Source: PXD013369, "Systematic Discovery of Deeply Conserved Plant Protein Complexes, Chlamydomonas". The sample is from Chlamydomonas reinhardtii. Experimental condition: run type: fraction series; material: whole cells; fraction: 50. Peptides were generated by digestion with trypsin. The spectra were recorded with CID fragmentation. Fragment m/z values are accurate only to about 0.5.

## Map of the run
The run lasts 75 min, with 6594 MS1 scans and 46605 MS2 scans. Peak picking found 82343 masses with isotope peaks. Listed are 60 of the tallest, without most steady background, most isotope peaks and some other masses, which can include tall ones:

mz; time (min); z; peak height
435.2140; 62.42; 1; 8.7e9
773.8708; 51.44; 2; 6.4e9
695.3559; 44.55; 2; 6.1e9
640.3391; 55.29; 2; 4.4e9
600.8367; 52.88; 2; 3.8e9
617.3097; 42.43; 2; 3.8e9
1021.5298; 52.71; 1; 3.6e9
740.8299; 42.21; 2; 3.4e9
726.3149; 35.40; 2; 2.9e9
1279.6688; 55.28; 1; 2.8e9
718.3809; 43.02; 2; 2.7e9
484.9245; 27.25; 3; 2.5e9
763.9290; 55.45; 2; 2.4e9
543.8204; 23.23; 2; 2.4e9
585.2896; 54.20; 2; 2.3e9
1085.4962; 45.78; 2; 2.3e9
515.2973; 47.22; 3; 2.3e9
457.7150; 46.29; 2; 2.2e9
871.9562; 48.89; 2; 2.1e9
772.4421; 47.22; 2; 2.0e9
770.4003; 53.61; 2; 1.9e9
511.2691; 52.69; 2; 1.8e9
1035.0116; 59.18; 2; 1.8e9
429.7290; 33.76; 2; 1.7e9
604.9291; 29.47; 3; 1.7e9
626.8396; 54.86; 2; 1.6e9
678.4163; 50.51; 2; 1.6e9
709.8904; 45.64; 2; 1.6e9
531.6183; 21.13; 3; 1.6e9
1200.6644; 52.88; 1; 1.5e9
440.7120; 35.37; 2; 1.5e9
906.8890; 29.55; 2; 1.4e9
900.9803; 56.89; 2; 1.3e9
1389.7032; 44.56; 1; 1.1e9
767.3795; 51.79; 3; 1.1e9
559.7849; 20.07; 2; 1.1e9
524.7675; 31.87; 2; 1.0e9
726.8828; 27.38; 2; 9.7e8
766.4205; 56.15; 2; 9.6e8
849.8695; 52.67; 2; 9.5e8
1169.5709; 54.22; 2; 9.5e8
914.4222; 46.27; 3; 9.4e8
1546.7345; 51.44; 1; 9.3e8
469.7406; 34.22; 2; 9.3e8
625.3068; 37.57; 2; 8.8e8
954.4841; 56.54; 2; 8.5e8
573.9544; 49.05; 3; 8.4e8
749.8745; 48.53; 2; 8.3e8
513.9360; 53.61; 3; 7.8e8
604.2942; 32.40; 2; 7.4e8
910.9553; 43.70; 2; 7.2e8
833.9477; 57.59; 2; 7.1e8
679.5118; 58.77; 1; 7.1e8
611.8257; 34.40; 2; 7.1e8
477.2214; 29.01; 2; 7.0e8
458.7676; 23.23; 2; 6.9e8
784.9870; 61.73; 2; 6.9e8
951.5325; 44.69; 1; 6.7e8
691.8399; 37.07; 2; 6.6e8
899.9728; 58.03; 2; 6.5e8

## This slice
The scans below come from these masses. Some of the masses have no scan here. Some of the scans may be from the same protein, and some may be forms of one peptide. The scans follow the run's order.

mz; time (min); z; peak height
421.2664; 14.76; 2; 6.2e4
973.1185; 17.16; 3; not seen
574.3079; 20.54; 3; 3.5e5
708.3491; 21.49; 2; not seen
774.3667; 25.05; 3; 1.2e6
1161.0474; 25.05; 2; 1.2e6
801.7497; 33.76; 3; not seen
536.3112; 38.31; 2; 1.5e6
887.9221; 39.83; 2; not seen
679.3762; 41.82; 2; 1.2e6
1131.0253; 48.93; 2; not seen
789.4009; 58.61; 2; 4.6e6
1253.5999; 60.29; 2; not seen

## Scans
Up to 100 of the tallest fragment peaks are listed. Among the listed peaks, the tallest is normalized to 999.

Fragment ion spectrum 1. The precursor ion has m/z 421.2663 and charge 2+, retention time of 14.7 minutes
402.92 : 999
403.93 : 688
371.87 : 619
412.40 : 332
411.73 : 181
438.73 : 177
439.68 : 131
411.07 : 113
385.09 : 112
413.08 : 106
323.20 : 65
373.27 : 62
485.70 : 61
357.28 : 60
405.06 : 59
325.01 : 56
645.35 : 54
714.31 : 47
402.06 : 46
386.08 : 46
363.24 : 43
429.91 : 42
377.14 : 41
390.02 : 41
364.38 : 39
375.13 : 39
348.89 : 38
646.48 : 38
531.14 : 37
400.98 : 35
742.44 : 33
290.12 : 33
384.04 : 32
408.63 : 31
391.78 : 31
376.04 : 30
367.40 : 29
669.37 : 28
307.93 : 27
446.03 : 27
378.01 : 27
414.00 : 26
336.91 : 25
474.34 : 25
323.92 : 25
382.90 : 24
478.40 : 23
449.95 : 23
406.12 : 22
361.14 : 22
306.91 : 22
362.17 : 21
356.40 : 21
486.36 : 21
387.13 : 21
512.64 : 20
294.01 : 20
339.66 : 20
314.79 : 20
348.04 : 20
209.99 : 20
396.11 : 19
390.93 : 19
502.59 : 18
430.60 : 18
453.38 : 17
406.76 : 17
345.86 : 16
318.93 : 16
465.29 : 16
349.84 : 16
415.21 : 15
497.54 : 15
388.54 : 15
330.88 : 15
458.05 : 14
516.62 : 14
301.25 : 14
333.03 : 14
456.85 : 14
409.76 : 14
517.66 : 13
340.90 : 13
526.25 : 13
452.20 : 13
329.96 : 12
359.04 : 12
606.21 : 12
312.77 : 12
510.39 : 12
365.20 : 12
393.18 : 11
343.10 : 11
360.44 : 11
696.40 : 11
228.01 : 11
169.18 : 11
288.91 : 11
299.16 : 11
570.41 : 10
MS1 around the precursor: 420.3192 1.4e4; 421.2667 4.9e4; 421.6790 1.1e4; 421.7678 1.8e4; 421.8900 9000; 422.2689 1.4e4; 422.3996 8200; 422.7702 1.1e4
Explained peaks: none made
Leading candidate: unknown

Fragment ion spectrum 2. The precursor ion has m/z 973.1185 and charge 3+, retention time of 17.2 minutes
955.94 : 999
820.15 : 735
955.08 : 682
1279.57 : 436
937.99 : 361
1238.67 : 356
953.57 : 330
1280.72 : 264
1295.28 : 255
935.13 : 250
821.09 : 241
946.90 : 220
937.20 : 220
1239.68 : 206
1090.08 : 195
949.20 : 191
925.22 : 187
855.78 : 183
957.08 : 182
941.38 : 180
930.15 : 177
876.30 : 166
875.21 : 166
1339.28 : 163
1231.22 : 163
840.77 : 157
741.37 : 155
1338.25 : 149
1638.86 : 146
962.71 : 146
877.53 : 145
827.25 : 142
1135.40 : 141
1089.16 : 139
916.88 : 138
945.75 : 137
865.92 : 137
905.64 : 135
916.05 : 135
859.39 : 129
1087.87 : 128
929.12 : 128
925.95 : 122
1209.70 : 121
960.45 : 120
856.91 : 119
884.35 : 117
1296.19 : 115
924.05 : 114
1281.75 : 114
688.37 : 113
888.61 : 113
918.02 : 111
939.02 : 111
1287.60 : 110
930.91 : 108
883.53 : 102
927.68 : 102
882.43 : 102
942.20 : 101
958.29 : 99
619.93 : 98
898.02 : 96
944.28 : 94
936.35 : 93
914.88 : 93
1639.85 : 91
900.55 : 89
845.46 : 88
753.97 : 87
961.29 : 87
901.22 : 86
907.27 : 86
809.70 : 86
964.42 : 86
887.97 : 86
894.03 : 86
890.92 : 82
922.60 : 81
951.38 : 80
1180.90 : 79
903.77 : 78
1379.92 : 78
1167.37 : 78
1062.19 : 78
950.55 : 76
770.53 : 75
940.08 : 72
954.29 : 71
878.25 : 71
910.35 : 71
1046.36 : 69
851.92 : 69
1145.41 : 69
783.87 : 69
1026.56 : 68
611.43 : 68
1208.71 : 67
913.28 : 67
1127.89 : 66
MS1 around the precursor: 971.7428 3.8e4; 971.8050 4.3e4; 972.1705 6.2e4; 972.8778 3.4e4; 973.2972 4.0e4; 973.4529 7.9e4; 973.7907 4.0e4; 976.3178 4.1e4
Explained peaks: {"y7": 770.53, "y9": 1026.56, "y11": 1238.67, "y15": 1638.86, "y15(2+)": 820.15, "y16(2+)": 855.78, "y17(2+)": 890.92, "y21(2+)": 1089.16, "y26(2+)": 1338.25, "b7": 741.37, "b12": 1208.71, "b13": 1279.57, "b23(2+)": 1167.37, "b24(2+)": 1231.22, "b25(2+)": 1295.28, "y11 iso1": 1239.68, "b13 iso1": 1280.72, "y15 iso1": 1639.85}
Leading candidate: NKPEQGSPGQNAAPSTDPDQQGQQQPGR (almost certain)
From: PhoD-like phosphatase domain-containing protein (CHLRE_03g190900v5, A0A2K3DYB4)

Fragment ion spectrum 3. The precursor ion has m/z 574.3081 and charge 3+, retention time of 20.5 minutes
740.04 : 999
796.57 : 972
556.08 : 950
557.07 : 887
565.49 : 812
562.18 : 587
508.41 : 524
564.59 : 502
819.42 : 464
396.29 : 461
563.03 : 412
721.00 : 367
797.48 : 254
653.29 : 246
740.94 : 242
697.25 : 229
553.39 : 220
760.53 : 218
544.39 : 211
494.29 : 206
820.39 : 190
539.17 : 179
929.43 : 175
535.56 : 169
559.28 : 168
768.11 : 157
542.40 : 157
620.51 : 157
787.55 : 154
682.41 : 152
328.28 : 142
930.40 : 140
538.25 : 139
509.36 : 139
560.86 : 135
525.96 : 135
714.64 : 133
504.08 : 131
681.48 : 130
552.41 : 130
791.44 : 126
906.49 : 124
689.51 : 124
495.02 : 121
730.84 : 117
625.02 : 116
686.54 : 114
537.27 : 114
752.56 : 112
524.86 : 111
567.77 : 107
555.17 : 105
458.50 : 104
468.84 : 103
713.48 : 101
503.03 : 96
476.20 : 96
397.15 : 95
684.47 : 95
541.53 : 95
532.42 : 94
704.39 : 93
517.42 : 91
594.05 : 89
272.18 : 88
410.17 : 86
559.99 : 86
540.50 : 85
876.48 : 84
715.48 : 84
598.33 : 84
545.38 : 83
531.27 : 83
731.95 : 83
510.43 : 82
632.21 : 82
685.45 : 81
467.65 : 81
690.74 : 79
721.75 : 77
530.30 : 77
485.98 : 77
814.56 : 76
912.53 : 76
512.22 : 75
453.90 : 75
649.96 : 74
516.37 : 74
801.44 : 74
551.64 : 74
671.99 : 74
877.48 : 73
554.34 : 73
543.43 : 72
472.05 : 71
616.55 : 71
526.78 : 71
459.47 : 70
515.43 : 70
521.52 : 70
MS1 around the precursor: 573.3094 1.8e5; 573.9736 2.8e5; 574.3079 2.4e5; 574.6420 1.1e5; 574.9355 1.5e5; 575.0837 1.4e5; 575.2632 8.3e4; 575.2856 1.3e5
Explained peaks: {"y4": 544.39, "y5": 704.39, "y6": 791.44, "y6(2+)": 396.29, "y7": 906.49, "y9(2+)": 560.86, "y10(2+)": 625.02, "y11(2+)": 689.51, "y12(2+)": 740.04, "y13(2+)": 796.57, "b7": 814.56, "b8": 929.43, "y4 iso1": 545.38}
Leading candidate: KLTEQTLDSC(+57.02)QLKR via the M+1 peak (almost certain)
From: Uncharacterized protein (CHLRE_14g611100v5, A0A2K3CX87)

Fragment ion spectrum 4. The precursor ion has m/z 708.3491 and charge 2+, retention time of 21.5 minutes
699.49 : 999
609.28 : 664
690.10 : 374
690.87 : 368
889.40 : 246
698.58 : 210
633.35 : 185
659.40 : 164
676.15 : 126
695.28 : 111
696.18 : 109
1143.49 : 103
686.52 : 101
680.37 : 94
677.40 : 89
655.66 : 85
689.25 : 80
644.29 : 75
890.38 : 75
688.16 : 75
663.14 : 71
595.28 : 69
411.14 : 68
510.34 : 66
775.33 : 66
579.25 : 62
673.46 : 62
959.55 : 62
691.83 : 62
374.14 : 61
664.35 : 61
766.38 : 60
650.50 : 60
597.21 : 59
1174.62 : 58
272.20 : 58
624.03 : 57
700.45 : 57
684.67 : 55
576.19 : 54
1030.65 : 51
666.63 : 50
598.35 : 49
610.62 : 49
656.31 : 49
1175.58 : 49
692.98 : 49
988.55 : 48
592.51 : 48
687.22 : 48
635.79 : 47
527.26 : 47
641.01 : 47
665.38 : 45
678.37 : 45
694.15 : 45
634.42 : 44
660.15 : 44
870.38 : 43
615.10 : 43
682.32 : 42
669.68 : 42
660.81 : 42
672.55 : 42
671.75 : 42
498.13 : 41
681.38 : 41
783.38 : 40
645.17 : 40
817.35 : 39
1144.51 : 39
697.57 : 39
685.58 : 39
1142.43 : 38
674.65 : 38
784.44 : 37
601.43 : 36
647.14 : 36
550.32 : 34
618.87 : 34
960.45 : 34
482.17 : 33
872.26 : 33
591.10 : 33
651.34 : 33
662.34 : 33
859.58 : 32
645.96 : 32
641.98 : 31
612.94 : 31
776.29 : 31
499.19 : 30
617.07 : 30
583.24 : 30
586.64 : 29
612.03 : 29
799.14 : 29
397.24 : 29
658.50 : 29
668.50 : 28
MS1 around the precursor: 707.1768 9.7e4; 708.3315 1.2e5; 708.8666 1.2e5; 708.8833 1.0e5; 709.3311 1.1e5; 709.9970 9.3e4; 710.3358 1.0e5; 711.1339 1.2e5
Explained peaks: {"y4": 374.14, "y6": 576.19, "y7": 633.35, "y9": 775.33, "y10": 889.40, "y11": 988.55, "y13": 1174.62, "b5": 527.26, "b8": 783.38, "b4-NH3": 411.14, "b5-NH3": 510.34, "b7-NH3": 695.28, "b8-NH3": 766.38, "precursor-H2O(2+)": 699.49, "y7 iso1": 634.42, "y9 iso1": 776.29, "y10 iso1": 890.38, "y13 iso1": 1175.58}
Leading candidate: QIDAVNAAGSDGAAR (almost certain)
From: CRAL-TRIO domain-containing protein (CHLRE_12g503950v5, A0A2K3D333)

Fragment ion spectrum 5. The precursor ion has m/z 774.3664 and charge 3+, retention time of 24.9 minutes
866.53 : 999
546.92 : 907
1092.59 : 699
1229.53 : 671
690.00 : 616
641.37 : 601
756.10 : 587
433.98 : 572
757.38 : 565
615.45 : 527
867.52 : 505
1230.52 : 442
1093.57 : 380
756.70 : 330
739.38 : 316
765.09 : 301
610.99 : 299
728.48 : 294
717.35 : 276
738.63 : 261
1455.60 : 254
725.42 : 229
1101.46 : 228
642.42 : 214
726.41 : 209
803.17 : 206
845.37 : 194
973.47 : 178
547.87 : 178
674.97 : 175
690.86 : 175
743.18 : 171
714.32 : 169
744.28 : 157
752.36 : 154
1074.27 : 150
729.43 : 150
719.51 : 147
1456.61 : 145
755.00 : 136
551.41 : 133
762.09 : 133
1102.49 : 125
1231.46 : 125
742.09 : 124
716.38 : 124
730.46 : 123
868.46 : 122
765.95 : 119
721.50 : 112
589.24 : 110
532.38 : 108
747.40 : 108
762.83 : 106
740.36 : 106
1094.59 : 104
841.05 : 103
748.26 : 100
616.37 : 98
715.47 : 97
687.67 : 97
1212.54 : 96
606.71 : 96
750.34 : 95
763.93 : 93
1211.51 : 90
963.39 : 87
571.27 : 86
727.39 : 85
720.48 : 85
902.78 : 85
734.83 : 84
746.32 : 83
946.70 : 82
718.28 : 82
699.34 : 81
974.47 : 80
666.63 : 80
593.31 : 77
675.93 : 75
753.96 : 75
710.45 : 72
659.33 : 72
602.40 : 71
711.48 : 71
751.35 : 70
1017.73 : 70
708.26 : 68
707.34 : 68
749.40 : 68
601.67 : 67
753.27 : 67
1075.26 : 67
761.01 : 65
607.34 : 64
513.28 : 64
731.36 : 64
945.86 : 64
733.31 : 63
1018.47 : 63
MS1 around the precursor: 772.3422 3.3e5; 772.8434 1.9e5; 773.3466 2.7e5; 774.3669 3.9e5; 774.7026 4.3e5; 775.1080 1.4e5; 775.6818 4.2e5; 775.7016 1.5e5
Explained peaks: {"y5": 641.37, "y7": 866.53, "y7(2+)": 433.98, "y9": 1092.59, "y9(2+)": 546.92, "y10(2+)": 610.99, "y11(2+)": 674.97, "y12(2+)": 739.38, "y13(2+)": 803.17, "y15(2+)": 902.78, "y16(2+)": 945.86, "y18(2+)": 1018.47, "b8": 589.24, "b9": 717.35, "b10": 845.37, "b11": 973.47, "b12": 1101.46, "b12(2+)": 551.41, "b13": 1229.53, "b13(2+)": 615.45, "b15": 1455.60, "b15(2+)": 728.48, "b17(2+)": 841.05, "b21(2+)": 1074.27, "b8-H2O": 571.27, "b13-H2O": 1211.51, "b15-H2O(2+)": 719.51, "y5 iso1": 642.42, "b9 iso1": 718.28, "y7 iso1": 867.52, "b11 iso1": 974.47, "y9 iso1": 1093.57, "b12 iso1": 1102.49, "b13 iso1": 1230.52, "b15 iso1": 1456.61}
Leading candidate: DGGGGSSAQQQQQPEPQPQQLR (almost certain)
From: Uncharacterized protein (CHLRE_16g693200v5, A0A2K3CSI5)

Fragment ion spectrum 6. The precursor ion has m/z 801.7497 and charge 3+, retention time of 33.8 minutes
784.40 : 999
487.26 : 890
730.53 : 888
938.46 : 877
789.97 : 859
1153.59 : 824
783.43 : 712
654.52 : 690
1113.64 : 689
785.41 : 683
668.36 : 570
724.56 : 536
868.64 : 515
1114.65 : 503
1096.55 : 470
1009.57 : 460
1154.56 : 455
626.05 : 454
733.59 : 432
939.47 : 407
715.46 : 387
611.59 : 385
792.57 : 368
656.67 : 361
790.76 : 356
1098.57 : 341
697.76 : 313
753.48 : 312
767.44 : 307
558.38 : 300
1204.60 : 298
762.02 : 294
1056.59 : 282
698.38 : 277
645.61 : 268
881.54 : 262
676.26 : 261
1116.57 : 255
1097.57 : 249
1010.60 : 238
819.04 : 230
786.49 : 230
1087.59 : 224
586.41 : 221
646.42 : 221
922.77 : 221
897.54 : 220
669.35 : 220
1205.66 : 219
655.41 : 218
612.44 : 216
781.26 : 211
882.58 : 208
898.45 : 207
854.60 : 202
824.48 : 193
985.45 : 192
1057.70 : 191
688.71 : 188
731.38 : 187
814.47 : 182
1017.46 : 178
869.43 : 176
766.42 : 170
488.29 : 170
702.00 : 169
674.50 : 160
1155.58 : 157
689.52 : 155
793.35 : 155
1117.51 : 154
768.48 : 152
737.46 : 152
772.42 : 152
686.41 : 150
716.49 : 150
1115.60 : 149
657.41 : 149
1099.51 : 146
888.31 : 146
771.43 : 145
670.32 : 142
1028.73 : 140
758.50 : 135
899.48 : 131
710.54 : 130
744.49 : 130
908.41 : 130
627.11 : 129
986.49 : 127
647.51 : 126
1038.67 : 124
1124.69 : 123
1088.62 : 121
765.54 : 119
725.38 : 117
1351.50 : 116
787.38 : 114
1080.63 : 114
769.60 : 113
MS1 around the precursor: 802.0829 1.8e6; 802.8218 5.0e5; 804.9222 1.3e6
Explained peaks: {"y7": 668.36, "y8": 767.44, "y9": 824.48, "y11": 938.46, "y12": 1009.57, "y13": 1096.55, "y14": 1153.59, "y16(2+)": 674.50, "y18(2+)": 753.48, "b10": 1056.59, "b11": 1113.64, "b12(2+)": 626.05, "b13(2+)": 654.52, "b14(2+)": 697.76, "b15(2+)": 733.59, "b16(2+)": 762.02, "b18(2+)": 819.04, "b19(2+)": 868.64, "y10 or b8-NH3": 881.54, "y7 iso1": 669.35, "y8 iso1": 768.48, "y11 iso1": 939.47, "y12 iso1": 1010.60, "b10 iso1": 1057.70, "y13 iso1": 1097.57, "b11 iso1": 1114.65, "y14 iso1": 1154.56}
Leading candidate: RLFPAAELSAGHGSAGGGVGPNAGPR (almost certain)
From: Uncharacterized protein (CHLRE_16g693200v5, A0A2K3CSI5)

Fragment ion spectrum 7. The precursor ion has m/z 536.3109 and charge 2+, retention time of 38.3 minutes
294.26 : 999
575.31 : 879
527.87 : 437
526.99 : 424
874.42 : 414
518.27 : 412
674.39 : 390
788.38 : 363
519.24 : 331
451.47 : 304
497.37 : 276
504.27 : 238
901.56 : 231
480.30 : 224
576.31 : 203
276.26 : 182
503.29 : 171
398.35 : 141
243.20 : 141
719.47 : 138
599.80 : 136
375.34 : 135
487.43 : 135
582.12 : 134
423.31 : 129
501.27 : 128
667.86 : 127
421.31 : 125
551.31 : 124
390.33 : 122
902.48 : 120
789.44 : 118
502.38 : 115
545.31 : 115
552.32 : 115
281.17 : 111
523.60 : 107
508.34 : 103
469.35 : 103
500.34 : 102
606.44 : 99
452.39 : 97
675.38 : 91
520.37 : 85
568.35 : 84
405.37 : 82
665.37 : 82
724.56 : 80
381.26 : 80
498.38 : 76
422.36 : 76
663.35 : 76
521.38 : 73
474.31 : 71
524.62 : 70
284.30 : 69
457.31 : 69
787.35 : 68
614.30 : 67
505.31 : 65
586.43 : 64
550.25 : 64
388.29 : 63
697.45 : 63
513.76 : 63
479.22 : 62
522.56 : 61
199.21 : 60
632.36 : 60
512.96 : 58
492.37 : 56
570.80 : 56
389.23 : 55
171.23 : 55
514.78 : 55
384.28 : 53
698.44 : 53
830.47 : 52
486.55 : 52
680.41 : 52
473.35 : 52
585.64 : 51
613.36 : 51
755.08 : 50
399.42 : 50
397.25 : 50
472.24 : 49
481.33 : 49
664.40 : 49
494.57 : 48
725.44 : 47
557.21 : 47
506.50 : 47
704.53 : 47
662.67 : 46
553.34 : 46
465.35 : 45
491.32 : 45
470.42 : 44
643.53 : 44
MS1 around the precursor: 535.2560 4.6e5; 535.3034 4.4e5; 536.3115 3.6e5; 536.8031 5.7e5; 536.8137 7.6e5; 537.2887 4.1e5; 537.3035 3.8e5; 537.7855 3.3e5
Explained peaks: {"y3": 375.34, "y4": 504.27, "y5": 575.31, "y6": 674.39, "y7": 788.38, "y8": 901.56, "y8(2+)": 451.47, "b2": 171.23, "b3": 284.30, "b4": 398.35, "b5": 497.37, "b6": 568.35, "b7": 697.45, "b4-NH3": 381.26, "b5-NH3": 480.30, "b6-NH3": 551.31, "b7-NH3": 680.41, "a5": 469.35, "precursor-H2O(2+)": 526.99, "b4 iso1": 399.42, "b5-NH3 iso1": 481.33, "b5 iso1": 498.38, "y4 iso1": 505.31, "y5 iso1": 576.31, "y6 iso1": 675.38, "y7 iso1": 789.44, "y8 iso1": 902.48}
Leading candidate: VALNVAESLR (almost certain)
From: GRIP domain-containing protein (CHLRE_02g076100v5, A0A2K3E064)

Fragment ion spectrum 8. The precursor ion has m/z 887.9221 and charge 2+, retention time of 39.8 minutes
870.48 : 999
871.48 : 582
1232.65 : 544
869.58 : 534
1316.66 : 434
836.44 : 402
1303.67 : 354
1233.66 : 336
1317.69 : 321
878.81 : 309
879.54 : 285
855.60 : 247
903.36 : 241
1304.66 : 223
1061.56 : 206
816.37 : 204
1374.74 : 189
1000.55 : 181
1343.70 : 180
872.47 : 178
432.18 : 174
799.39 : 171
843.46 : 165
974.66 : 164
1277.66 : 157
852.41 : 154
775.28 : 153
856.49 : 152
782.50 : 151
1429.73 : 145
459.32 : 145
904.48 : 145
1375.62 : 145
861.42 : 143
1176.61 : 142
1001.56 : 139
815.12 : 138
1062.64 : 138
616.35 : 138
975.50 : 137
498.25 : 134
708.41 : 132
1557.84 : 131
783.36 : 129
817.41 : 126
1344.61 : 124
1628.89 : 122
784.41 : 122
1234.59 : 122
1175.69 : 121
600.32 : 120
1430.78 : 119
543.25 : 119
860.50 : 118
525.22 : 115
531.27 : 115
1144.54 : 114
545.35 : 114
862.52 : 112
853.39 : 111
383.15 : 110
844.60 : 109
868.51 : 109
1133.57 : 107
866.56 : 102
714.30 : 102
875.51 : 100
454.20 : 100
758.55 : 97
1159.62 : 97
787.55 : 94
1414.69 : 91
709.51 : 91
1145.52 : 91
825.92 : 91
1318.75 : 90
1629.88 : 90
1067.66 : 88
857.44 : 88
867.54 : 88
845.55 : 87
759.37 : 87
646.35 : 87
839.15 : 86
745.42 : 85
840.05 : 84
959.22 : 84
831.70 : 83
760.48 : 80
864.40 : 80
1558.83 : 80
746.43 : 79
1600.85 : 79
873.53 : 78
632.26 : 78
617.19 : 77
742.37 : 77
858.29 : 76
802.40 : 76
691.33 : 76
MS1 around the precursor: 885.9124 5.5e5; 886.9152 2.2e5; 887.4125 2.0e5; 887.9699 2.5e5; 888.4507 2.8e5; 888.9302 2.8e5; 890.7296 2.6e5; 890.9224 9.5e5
Explained peaks: {"y3": 432.18, "y4": 545.35, "y5": 616.35, "y6": 745.42, "y8": 903.36, "y9": 974.66, "y10": 1061.56, "y10(2+)": 531.27, "y11": 1175.69, "y12": 1232.65, "y13": 1303.67, "y14": 1374.74, "y17(2+)": 787.55, "b8": 543.25, "b9": 600.32, "b10": 714.30, "b15": 1159.62, "b17": 1343.70, "b18": 1414.69, "b19": 1600.85, "b6-H2O": 383.15, "b7-H2O": 454.20, "b8-H2O": 525.22, "y7 or y18(2+)": 816.37, "precursor-H2O(2+)": 878.81, "y8 iso1": 904.48, "y10 iso1": 1062.64, "y12 iso1": 1233.66, "y13 iso1": 1304.66, "b17 iso1": 1344.61, "y14 iso1": 1375.62}
Leading candidate: SGGGAAAAGNSASAEALAWR (highly likely)
From: GRIP domain-containing protein (CHLRE_02g076100v5, A0A2K3E064)

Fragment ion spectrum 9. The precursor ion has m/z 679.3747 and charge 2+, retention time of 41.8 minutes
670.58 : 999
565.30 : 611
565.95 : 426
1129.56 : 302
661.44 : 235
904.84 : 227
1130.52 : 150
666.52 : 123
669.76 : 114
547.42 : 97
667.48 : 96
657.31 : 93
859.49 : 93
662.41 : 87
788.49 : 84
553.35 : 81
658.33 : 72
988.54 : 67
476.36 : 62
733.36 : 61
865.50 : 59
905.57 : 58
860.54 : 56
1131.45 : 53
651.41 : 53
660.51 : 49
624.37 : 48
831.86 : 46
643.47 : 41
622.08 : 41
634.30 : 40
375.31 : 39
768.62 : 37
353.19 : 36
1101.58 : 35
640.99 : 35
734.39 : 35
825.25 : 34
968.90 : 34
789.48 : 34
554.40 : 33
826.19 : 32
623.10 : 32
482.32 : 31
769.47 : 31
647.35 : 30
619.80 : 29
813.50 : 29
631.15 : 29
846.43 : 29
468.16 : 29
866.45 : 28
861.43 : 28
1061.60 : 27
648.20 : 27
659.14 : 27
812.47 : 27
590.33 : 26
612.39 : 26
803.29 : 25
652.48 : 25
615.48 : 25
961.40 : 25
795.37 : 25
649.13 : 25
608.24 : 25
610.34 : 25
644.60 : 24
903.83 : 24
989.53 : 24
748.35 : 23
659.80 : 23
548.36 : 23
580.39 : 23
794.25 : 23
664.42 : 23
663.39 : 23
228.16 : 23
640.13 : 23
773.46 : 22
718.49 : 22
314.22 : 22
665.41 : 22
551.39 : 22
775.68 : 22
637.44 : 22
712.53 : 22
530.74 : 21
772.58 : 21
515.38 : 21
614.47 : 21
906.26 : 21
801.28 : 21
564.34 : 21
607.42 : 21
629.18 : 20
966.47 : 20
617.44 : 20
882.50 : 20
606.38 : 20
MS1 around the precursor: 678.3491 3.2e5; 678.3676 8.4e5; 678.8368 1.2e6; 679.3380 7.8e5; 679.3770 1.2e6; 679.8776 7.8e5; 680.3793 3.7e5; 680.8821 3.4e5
Explained peaks: {"y3": 375.31, "y4": 476.36, "y5": 547.42, "y7": 788.49, "y8": 859.49, "y9": 988.54, "y10": 1101.58, "b8": 882.50, "y6-H2O": 657.31, "b3-NH3": 353.19, "b4-NH3": 482.32, "b5-NH3": 553.35, "b6-NH3": 666.52, "b8-NH3": 865.50, "b9-NH3": 966.47, "precursor-H2O(2+)": 670.58, "y5 iso1": 548.36, "b5-NH3 iso1": 554.40, "y7 iso1": 789.48, "y8 iso1": 860.54, "b8-NH3 iso1": 866.45, "y9 iso1": 989.53}
Leading candidate: QQLEALQATLSR (almost certain)
From: GRIP domain-containing protein (CHLRE_02g076100v5, A0A2K3E064)

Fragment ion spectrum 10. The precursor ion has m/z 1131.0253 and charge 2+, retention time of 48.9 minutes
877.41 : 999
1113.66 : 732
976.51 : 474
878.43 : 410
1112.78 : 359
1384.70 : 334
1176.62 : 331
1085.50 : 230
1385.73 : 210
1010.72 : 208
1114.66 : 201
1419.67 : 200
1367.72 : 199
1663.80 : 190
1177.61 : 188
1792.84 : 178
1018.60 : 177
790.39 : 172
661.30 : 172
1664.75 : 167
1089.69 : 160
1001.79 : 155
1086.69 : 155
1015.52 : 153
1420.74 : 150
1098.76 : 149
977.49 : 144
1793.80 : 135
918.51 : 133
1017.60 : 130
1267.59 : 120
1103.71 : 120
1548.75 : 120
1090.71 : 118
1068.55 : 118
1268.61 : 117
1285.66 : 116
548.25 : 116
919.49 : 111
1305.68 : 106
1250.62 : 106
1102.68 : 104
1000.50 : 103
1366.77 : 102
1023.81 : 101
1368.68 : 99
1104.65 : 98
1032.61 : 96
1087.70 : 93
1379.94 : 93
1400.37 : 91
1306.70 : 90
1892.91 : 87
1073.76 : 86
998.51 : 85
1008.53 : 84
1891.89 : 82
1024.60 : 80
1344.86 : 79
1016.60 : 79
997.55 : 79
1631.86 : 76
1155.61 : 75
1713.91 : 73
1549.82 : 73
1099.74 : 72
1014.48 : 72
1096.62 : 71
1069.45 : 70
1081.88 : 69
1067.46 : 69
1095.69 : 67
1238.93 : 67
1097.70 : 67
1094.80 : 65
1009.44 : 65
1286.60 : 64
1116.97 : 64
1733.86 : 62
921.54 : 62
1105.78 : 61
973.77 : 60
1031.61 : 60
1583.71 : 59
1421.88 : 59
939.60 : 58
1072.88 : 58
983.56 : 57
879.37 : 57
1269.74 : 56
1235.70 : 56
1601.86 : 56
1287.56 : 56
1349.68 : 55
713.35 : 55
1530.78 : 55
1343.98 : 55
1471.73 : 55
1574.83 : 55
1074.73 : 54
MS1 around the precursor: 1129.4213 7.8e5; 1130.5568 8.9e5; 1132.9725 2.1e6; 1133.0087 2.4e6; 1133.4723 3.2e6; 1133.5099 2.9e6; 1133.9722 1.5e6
Explained peaks: {"y4": 548.25, "y5": 661.30, "y6": 790.39, "y7": 877.41, "y8": 976.51, "y9": 1089.69, "y10": 1176.62, "y11": 1305.68, "y12": 1419.67, "y13": 1548.75, "y14": 1663.80, "y15": 1792.84, "y16": 1891.89, "y17(2+)": 1010.72, "b6": 713.35, "b9": 1085.50, "b11": 1285.66, "b12": 1384.70, "b13": 1471.73, "b15": 1713.91, "y13-H2O": 1530.78, "b9-H2O": 1067.46, "b9-NH3": 1068.55, "b10-NH3": 1155.61, "b11-H2O": 1267.59, "b12-H2O": 1366.77, "b12-NH3": 1367.72, "b14-NH3": 1583.71, "y7 iso1": 878.43, "y8 iso1": 977.49, "b9-NH3 iso1": 1069.45, "b9 iso1": 1086.69, "y9 iso1": 1090.71, "y10 iso1": 1177.61, "b11 iso1": 1286.60, "y11 iso1": 1306.70, "b12-NH3 iso1": 1368.68, "b12 iso1": 1385.73, "y12 iso1": 1420.74, "y13 iso1": 1549.82, "y14 iso1": 1664.75, "y15 iso1": 1793.80, "y16 iso1": 1892.91}
Leading candidate: LQQVEDENESLVSELDEER (almost certain)
From: GRIP domain-containing protein (CHLRE_02g076100v5, A0A2K3E064)

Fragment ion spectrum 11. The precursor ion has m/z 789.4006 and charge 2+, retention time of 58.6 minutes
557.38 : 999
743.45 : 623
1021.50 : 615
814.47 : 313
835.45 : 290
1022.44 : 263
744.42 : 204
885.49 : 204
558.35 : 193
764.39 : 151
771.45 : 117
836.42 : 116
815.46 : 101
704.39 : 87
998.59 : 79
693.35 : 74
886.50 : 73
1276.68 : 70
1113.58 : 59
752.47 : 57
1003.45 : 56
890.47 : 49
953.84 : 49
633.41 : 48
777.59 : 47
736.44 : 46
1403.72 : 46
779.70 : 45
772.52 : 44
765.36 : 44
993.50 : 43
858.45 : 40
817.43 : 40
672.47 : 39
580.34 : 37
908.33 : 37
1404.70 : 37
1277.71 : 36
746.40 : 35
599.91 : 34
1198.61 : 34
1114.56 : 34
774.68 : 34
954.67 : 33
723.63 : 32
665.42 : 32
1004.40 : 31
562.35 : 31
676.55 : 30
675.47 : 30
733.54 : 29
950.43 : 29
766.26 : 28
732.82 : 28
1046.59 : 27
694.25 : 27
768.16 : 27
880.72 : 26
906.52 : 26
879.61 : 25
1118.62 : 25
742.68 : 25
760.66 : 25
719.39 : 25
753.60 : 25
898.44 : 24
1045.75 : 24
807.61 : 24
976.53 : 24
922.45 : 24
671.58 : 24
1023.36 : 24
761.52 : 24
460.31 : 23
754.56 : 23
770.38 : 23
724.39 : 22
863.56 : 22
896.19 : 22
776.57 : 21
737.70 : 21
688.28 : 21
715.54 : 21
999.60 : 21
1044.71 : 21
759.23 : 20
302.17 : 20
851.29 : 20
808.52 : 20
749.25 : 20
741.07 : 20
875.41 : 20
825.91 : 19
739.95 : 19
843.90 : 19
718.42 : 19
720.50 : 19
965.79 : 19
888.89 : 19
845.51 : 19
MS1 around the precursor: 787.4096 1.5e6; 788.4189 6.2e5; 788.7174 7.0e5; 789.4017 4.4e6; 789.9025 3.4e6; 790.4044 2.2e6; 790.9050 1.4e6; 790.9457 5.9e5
Explained peaks: {"y3": 460.31, "y4": 557.38, "y5": 743.45, "y6": 814.47, "y7": 885.49, "y8": 998.59, "y9": 1113.58, "b3": 302.17, "b5": 580.34, "b6": 693.35, "b7": 764.39, "b8": 835.45, "b9": 1021.50, "b10": 1118.62, "b12": 1403.72, "b5-H2O": 562.35, "b7-H2O": 746.40, "b8-H2O": 817.43, "b9-H2O": 1003.45, "a7": 736.44, "a9": 993.50, "y4 iso1": 558.35, "b6 iso1": 694.25, "y5 iso1": 744.42, "b7 iso1": 765.36, "y6 iso1": 815.46, "b8 iso1": 836.42, "y7 iso1": 886.50, "y8 iso1": 999.60, "b9-H2O iso1": 1004.40, "b9 iso1": 1022.44, "y9 iso1": 1114.56, "b12 iso1": 1404.70}
Leading candidate: MAVYDLAAWPWVR (almost certain)
From: Uncharacterized protein (CHLRE_16g693200v5, A0A2K3CSI5)

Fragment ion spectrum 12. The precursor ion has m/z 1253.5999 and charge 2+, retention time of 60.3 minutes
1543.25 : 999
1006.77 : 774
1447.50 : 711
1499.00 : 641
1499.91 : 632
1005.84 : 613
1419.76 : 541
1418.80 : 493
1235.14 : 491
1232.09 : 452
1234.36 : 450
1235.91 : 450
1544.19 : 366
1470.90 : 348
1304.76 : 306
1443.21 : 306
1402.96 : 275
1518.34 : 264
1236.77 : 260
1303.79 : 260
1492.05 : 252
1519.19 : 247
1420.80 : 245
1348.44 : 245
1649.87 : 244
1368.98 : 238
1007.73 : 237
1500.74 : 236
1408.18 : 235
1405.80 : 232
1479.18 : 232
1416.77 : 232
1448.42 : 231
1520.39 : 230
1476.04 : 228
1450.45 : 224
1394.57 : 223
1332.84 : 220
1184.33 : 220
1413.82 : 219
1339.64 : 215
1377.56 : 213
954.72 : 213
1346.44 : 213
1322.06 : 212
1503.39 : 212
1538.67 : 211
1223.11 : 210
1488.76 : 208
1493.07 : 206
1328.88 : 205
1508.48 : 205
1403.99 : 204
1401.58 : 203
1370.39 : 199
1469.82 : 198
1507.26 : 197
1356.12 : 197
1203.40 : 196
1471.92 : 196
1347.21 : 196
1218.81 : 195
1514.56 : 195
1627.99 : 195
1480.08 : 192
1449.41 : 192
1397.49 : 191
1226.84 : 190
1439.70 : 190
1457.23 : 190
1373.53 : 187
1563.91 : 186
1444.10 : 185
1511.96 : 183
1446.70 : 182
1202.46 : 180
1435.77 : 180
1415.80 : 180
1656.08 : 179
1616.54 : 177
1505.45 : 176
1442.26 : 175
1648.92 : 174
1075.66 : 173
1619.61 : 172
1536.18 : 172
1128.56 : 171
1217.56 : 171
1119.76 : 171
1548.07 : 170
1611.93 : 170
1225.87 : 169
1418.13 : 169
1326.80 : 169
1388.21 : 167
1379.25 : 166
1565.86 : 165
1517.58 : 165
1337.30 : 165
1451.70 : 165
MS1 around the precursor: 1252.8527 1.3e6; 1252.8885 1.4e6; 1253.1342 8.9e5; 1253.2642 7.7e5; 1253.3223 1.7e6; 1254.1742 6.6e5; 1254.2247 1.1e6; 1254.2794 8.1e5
Explained peaks: none made
Leading candidate: unassigned

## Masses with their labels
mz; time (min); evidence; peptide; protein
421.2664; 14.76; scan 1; no label; -
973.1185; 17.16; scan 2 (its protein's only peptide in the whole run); NKPEQGSPGQNAAPSTDPDQQGQQQPGR; PhoD-like phosphatase domain-containing protein (A0A2K3DYB4) (rests on one peptide)
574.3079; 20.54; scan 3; KLTEQTLDSC(+57.02)QLKR via the M+1 peak; Uncharacterized protein (A0A2K3CX87)
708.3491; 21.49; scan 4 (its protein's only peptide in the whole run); QIDAVNAAGSDGAAR; CRAL-TRIO domain-containing protein (A0A2K3D333) (rests on one peptide)
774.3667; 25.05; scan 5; DGGGGSSAQQQQQPEPQPQQLR; Uncharacterized protein (A0A2K3CSI5)
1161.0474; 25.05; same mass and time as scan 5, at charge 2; DGGGGSSAQQQQQPEPQPQQLR; Uncharacterized protein (A0A2K3CSI5)
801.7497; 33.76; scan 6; RLFPAAELSAGHGSAGGGVGPNAGPR; Uncharacterized protein (A0A2K3CSI5)
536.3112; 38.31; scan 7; VALNVAESLR; GRIP domain-containing protein (A0A2K3E064)
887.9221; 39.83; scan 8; SGGGAAAAGNSASAEALAWR; GRIP domain-containing protein (A0A2K3E064)
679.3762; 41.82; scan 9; QQLEALQATLSR; GRIP domain-containing protein (A0A2K3E064)
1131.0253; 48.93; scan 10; LQQVEDENESLVSELDEER; GRIP domain-containing protein (A0A2K3E064)
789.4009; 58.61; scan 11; MAVYDLAAWPWVR; Uncharacterized protein (A0A2K3CSI5)
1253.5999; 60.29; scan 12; no label; -

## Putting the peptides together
- Scans 5, 6 and 11: 3 peptides of Uncharacterized protein (CHLRE_16g693200v5, A0A2K3CSI5). These scans cover residues 164-189, 258-279 and 286-298 of its 330 residues.
- Scans 7, 8, 9 and 10: 4 peptides of GRIP domain-containing protein (CHLRE_02g076100v5, A0A2K3E064). These scans cover residues 281-300, 1657-1666, 1698-1709 and 1985-2003 of its 2488 residues.